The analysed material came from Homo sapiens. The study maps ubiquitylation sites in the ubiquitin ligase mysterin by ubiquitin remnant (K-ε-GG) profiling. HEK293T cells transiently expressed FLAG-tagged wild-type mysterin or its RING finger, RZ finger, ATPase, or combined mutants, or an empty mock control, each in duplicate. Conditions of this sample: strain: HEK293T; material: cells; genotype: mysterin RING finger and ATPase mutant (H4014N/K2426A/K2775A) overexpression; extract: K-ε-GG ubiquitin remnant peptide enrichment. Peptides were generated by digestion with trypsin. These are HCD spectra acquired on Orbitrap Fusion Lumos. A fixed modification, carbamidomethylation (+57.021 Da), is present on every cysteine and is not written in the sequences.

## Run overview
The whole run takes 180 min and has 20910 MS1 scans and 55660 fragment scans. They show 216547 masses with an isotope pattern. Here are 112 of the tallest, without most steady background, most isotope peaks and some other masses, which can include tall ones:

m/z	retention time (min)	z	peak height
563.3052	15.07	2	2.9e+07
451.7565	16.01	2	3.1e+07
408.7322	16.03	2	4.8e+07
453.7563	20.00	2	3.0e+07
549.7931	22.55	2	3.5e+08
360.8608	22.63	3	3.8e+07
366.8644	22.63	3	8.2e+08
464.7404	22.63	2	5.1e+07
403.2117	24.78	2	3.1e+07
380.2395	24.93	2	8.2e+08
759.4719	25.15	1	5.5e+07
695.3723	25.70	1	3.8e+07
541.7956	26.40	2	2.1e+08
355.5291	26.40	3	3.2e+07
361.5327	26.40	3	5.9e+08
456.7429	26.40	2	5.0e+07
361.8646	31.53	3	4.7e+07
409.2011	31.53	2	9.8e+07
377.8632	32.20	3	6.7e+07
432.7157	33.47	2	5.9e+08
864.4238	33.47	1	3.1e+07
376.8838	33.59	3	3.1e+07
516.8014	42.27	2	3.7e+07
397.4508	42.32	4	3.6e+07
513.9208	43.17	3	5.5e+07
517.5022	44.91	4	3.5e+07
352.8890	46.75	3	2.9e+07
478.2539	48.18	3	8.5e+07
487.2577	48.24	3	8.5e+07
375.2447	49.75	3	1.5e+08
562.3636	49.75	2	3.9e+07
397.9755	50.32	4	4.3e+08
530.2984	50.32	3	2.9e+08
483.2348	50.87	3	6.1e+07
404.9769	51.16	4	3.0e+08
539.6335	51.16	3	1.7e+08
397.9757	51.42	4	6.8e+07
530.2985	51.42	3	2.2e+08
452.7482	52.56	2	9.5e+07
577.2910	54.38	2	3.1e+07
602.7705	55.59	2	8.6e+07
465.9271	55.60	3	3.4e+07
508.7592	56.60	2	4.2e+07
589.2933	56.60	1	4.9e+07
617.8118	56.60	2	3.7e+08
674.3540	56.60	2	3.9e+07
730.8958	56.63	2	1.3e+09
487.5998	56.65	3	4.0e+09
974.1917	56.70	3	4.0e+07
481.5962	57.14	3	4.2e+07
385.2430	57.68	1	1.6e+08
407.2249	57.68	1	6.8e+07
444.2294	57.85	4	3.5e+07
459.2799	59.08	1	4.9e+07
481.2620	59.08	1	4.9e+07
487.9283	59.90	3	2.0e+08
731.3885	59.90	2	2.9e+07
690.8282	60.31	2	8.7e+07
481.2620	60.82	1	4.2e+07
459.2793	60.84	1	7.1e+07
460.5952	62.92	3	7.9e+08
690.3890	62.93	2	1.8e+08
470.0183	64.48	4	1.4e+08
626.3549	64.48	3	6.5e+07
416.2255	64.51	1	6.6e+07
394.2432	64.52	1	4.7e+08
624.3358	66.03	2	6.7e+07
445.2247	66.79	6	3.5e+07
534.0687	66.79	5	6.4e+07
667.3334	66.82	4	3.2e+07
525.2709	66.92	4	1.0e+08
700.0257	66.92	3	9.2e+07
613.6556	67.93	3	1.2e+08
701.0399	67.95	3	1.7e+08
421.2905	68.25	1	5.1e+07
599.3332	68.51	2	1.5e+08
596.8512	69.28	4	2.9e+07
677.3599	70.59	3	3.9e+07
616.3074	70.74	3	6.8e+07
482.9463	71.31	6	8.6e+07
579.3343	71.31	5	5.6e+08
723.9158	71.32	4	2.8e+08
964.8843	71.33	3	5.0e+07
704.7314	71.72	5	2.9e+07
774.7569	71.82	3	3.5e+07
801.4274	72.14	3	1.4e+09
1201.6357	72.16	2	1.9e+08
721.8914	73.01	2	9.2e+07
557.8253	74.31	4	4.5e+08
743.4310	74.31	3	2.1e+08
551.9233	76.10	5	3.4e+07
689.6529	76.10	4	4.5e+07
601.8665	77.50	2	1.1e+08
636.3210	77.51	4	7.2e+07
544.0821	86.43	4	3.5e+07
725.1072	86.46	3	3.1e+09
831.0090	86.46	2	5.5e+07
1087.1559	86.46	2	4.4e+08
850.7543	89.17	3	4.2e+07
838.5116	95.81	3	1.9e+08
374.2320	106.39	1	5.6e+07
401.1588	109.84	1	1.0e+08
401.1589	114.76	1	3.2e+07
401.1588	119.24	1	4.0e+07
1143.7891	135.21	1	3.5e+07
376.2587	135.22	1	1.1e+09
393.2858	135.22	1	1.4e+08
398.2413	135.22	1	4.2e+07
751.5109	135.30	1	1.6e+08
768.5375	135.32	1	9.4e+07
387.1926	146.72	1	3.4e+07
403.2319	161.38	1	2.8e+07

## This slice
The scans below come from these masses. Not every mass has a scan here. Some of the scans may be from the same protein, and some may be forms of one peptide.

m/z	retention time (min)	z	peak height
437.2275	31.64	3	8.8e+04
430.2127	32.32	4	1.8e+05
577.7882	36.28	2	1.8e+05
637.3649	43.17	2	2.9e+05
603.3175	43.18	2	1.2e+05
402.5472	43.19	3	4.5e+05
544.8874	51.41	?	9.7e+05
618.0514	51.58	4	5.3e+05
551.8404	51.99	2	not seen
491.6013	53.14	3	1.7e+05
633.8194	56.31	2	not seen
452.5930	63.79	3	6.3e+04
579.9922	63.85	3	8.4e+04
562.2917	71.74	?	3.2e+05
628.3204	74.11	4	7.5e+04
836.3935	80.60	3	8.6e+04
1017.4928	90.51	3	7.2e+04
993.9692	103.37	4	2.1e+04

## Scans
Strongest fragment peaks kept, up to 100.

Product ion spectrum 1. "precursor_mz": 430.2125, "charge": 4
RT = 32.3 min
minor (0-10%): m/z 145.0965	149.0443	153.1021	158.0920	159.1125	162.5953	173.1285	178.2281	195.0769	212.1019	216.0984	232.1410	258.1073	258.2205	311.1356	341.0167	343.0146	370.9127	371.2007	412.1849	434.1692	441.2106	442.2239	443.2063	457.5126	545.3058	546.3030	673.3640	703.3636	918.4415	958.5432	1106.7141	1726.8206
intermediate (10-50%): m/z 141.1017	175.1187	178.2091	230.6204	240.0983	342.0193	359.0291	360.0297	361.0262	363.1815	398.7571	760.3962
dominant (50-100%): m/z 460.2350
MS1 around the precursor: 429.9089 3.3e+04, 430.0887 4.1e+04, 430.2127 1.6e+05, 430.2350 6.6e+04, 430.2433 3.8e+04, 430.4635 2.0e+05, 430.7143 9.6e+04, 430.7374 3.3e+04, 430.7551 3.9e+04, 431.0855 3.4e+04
Peptide call: EQATGAK[GG]DTK[GG]PMGR
Assignment confidence: tentative, 40%
Marked peaks:
mz,ion
175.12,y1
232.14,y2
363.18,y3
460.24,y4
230.62,y4²⁺
918.44,y7
258.11,b2
158.09,y1-NH3
442.22,y4-H2O
443.21,y4-NH3
240.10,b2-H2O
311.14,b3-H2O
412.18,b4-H2O
371.20,int. GAK[GG]

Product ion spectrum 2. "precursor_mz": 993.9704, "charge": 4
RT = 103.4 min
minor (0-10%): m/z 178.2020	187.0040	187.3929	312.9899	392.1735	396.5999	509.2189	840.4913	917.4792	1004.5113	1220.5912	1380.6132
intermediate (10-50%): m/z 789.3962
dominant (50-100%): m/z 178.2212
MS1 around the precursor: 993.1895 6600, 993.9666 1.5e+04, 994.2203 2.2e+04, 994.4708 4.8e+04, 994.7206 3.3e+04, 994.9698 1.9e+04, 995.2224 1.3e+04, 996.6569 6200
Peptide call: [Acetyl]-MEATLEQHLEDTMK[GG]NPSIVGVLCTDSQGLNLGCR
Assignment confidence: tentative, 60%
Marked peaks:
mz,ion
392.17,y3
789.40,y7
917.48,y8
1004.51,y9
1220.59,y11
1380.61,y12

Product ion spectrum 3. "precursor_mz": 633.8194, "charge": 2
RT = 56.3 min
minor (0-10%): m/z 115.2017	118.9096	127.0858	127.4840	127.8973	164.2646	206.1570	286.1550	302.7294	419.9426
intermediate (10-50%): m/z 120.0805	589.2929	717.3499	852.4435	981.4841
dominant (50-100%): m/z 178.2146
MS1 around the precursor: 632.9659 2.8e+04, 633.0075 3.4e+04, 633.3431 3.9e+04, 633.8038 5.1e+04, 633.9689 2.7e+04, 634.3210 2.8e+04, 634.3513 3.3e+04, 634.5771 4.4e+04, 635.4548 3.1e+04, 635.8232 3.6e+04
Peptide call: VWEVCFGK[GG]K
Assignment confidence: fair, 80%
Other possibilities: VWEVCFGKK[GG] (speculative, 10%)
The site of the modification is ambiguous.
Marked peaks, taking the likeliest candidate:
mz,ion
852.44,y6
981.48,y7
286.16,b2
120.08,F immonium

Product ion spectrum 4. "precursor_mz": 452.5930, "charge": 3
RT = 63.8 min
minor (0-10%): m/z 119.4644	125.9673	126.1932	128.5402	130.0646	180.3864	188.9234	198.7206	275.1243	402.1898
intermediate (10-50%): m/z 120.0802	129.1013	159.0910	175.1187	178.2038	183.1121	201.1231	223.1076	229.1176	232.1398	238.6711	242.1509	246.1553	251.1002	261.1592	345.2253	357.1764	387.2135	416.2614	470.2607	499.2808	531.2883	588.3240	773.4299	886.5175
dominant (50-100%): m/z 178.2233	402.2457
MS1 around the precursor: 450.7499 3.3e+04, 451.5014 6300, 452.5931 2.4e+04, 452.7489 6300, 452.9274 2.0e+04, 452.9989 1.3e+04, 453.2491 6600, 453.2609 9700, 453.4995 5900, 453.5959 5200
Peptide call: IDIQIK[GG]DAIGR
Assignment confidence: firm, 98%
Marked peaks:
mz,ion
175.12,y1
232.14,y2
345.23,y3
416.26,y4
531.29,y5
773.43,y6
387.21,y6²⁺
886.52,y7
229.12,b2
470.26,b4
499.28,y8-NH3²⁺
201.12,a2
242.15,int. AIG
357.18,int. DIQ

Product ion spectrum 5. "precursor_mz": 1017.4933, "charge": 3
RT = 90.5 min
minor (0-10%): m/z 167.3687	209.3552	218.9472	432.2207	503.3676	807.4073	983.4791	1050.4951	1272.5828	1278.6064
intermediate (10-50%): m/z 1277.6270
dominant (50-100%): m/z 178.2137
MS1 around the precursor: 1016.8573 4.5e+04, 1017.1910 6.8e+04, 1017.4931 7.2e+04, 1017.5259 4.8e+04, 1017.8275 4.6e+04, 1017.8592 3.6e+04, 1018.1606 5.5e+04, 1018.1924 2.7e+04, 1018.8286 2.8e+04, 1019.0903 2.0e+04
Peptide call: VVCRDPTQDAEFLK[GG]NLNEFLDAEGR
Assignment confidence: tentative, 60%
Marked peaks:
mz,ion
432.22,y4
807.41,y7
1050.50,y9
1277.63,y11

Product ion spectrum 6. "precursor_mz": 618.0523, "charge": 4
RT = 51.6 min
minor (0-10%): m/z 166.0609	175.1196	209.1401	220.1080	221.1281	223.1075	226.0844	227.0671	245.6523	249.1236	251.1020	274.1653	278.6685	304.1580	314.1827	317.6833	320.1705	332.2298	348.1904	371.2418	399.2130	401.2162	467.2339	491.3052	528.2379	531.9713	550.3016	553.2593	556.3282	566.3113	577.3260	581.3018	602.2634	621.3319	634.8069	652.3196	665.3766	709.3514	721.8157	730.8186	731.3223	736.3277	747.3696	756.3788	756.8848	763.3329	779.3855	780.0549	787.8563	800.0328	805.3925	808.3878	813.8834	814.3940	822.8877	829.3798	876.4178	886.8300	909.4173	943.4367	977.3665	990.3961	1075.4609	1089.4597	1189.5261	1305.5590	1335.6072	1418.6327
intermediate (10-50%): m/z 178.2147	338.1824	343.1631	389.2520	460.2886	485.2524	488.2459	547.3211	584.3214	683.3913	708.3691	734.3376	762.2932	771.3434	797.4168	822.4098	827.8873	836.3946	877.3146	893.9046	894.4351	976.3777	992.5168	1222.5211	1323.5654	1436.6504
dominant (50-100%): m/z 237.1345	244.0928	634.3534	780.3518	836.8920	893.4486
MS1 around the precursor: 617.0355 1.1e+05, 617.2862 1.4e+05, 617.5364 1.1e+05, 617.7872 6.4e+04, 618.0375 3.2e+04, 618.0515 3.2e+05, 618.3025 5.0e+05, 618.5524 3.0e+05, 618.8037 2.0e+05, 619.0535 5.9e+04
Peptide call: VHTFVVDCSNREDIYSSAK[GG]K
Assignment confidence: fair, 65%
Other possibilities: VHTFVVDCSNREDIYSSAKK[GG] (speculative, 35%)
The site of the modification is ambiguous.
Marked peaks, taking the likeliest candidate:
mz,ion
389.25,y2
460.29,y3
547.32,y4
274.17,y4²⁺
634.35,y5
317.68,y5²⁺
797.42,y6
399.21,y6²⁺
756.38,y12²⁺
836.39,y13²⁺
893.90,y14²⁺
943.44,y15²⁺
237.13,b2
338.18,b3
485.25,b4
584.32,b5
683.39,b6
780.35,b13²⁺
836.89,b14²⁺
371.24,y2-H2O
747.37,y12-H2O²⁺
320.17,b3-H2O
566.31,b5-H2O
665.38,b6-H2O
771.34,b13-H2O²⁺
827.89,b14-H2O²⁺
909.42,b15-H2O²⁺
209.14,a2
556.33,a5
221.13,int. TF-CO
223.11,int. YS-CO
249.12,int. TF
251.10,int. YS
314.18,int. AK[GG]
348.19,int. TFV
401.22,int. SAK[GG]
488.25,int. SSAK[GG]
756.88,y12²⁺+i

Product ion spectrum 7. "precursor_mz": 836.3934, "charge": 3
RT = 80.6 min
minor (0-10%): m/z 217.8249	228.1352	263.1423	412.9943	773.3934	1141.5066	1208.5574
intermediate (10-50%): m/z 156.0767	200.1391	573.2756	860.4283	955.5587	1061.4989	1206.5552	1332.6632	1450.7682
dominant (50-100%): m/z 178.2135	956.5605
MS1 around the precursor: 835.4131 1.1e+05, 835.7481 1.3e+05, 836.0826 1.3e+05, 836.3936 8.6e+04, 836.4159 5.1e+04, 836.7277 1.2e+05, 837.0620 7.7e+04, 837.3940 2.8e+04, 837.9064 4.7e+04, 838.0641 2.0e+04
Peptide call: NIDQCSEIVK[GG]CSVSSLGFNVH
Assignment confidence: good, 90%
Marked peaks:
mz,ion
156.08,y1
573.28,y5
773.39,y7
860.43,y8
1206.56,y11
228.14,b2
200.14,a2

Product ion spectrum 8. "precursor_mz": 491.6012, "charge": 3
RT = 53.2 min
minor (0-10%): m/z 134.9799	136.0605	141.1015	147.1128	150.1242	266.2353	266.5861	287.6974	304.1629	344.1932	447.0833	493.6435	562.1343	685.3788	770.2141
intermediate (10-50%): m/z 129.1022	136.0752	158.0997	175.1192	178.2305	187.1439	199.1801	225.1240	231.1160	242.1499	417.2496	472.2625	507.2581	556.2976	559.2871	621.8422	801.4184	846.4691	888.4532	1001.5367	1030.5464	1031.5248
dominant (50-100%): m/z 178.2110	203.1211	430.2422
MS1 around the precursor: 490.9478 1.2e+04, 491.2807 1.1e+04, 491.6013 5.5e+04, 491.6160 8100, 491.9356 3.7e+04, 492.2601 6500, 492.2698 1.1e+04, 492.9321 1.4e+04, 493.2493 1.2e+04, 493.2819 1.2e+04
Peptide call: MVLQLSK[GG]EPSAR
Assignment confidence: firm, 99%
Marked peaks:
mz,ion
175.12,y1
430.24,y4
559.29,y5
801.42,y6
888.45,y7
1001.54,y8
621.84,y10²⁺
231.12,b2
472.26,b4
556.30,y9-H2O²⁺
203.12,a2
242.15,int. LQ

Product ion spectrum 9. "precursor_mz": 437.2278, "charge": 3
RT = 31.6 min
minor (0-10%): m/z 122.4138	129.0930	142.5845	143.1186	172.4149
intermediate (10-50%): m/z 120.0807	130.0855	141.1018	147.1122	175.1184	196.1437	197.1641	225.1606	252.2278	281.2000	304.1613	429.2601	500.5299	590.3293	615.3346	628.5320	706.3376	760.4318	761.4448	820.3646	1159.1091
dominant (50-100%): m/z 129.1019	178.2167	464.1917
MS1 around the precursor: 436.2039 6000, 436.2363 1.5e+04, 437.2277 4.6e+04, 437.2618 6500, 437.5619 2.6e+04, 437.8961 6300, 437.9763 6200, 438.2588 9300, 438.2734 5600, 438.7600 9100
Peptide call: KIFTNK[GG]CER
Assignment confidence: firm, 99%
Marked peaks:
mz,ion
175.12,y1
304.16,y2
464.19,y3
706.34,y4
820.36,y5
225.16,b2-NH3
120.08,F immonium

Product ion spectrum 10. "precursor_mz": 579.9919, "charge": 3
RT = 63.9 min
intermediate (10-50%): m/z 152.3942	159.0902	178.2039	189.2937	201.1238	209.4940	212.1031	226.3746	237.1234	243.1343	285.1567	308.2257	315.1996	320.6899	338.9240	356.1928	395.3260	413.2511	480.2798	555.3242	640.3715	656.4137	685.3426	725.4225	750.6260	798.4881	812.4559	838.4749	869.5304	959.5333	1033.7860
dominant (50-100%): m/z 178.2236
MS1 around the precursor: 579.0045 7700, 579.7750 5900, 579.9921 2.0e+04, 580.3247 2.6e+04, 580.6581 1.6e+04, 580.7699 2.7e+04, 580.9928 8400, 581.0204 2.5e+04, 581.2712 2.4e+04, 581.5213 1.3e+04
Peptide call: LSGDRIVKNDDKIHK
Assignment confidence: tentative, 45%
Marked peaks:
mz,ion
640.37,y5
320.69,y5²⁺
201.12,b2
869.53,b8

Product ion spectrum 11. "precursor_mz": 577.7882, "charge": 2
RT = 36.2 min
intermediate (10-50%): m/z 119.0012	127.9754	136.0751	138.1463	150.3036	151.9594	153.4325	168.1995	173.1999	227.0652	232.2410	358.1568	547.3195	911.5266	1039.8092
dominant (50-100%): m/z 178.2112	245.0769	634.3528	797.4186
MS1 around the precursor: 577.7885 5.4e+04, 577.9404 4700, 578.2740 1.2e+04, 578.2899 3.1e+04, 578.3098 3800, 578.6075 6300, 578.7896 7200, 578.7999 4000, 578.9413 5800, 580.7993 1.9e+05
Peptide call: EDIYSSAK[GG]K
Assignment confidence: fair, 65%
Other possibilities: EDIYSSAKK[GG] (speculative, 30%)
The site of the modification is ambiguous.
Marked peaks, taking the likeliest candidate:
mz,ion
547.32,y4
634.35,y5
797.42,y6
245.08,b2
358.16,b3
227.07,b2-H2O
136.08,Y immonium

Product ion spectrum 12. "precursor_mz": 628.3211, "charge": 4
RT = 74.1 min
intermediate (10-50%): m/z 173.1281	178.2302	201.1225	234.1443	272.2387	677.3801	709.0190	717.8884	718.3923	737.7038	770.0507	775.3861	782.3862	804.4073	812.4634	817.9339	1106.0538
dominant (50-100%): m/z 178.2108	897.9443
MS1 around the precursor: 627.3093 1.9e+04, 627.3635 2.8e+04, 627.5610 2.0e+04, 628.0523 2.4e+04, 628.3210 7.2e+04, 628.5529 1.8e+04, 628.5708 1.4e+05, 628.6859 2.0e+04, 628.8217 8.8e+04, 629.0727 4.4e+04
Peptide call: VSLSSK[GG]CAEIDREMISSLGVSK
Assignment confidence: good, 90%
Marked peaks:
mz,ion
234.14,y2
677.38,y7
717.89,y13²⁺
817.93,y15²⁺
897.94,y16²⁺
1106.05,y19²⁺
737.70,y19³⁺
775.39,y20³⁺
804.41,y21³⁺
173.13,int. SL-CO
201.12,int. SL
718.39,y13²⁺+i

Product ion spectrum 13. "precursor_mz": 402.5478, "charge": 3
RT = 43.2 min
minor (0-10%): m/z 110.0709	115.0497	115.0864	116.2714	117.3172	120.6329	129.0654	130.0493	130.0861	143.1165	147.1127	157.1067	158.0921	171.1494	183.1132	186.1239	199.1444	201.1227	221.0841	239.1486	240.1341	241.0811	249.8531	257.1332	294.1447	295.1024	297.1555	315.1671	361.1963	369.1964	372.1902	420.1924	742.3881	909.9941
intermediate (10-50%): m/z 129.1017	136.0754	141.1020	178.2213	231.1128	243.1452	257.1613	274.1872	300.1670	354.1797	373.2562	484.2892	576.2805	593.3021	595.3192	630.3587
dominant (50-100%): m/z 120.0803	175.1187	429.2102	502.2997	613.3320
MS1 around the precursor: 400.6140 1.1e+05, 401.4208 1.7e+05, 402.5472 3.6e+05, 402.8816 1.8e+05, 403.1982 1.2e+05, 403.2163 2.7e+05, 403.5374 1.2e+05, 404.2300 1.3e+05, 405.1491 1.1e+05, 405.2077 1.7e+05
Peptide call: K[GG]GEFQEVVR
Assignment confidence: firm, 99%
Marked peaks:
mz,ion
175.12,y1
274.19,y2
373.26,y3
502.30,y4
630.36,y5
300.17,b2
429.21,b3
576.28,b4
157.11,y1-H2O
158.09,y1-NH3
257.16,y2-NH3
484.29,y4-H2O
613.33,y5-NH3
171.15,int. VV-CO
199.14,int. VV
120.08,F immonium

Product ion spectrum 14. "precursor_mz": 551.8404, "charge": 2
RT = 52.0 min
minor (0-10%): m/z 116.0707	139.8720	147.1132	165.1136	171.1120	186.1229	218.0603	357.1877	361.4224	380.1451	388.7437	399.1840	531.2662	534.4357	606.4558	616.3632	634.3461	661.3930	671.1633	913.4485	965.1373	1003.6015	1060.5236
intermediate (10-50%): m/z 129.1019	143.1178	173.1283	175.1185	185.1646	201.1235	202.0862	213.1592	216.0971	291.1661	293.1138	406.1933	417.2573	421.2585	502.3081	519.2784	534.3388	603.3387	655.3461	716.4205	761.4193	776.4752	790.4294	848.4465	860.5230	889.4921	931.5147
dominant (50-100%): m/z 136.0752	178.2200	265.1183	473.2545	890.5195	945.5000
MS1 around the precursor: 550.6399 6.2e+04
Peptide call: VLNK[GG]IFVR
Assignment confidence: firm, 99%
Marked peaks:
mz,ion
175.12,y1
421.26,y3
534.34,y4
776.48,y5
388.74,y5²⁺
890.52,y6
1003.60,y7
502.31,y7²⁺
213.16,b2
185.16,a2

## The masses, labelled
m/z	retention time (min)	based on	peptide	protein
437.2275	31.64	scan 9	KIFTNK[GG]CER	ZFAND2B
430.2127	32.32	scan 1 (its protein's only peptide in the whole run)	EQATGAK[GG]DTK[GG]PMGR (only a guess)	MCL1, if the peptide is right (rests on one peptide)
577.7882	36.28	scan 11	EDIYSSAK[GG]K (site uncertain)	HSD17B11
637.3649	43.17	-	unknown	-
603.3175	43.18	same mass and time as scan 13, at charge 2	K[GG]GEFQEVVR	TBL2
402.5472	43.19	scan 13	K[GG]GEFQEVVR	TBL2
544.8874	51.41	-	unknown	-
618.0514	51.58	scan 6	VHTFVVDCSNREDIYSSAK[GG]K (site uncertain)	HSD17B11
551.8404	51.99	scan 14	VLNK[GG]IFVR	PNMA8A
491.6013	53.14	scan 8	MVLQLSK[GG]EPSAR	CNOT9
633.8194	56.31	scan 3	VWEVCFGK[GG]K (site uncertain)	TBL2
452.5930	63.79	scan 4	IDIQIK[GG]DAIGR	TARS1
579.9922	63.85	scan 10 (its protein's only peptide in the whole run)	LSGDRIVKNDDKIHK (only a guess)	REDIC1, if the peptide is right (rests on one peptide)
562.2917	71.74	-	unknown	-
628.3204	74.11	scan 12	VSLSSK[GG]CAEIDREMISSLGVSK	RAD50
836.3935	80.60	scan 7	NIDQCSEIVK[GG]CSVSSLGFNVH	RAD50
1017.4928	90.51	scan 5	VVCRDPTQDAEFLK[GG]NLNEFLDAEGR (uncertain)	PNMA8A, if the peptide is right
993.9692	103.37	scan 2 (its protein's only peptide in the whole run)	[Acetyl]-MEATLEQHLEDTMK[GG]NPSIVGVLCTDSQGLNLGCR (uncertain)	LAMTOR5, if the peptide is right (rests on one peptide)

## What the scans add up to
- Scans 3 and 13: 2 peptides of Transducin beta-like protein 2 (TBL2, Q9Y4P3). These scans cover residues 255-271 of its 447 residues.
- Scans 6 and 11: 2 peptides of Estradiol 17-beta-dehydrogenase 11 (HSD17B11, Q8NBQ5). These scans cover residues 87-106 of its 300 residues.
- Scans 7 and 12: 2 peptides of DNA repair protein RAD50 (RAD50, Q92878). These scans cover residues 127-148 and 1292-1312 of its 1312 residues.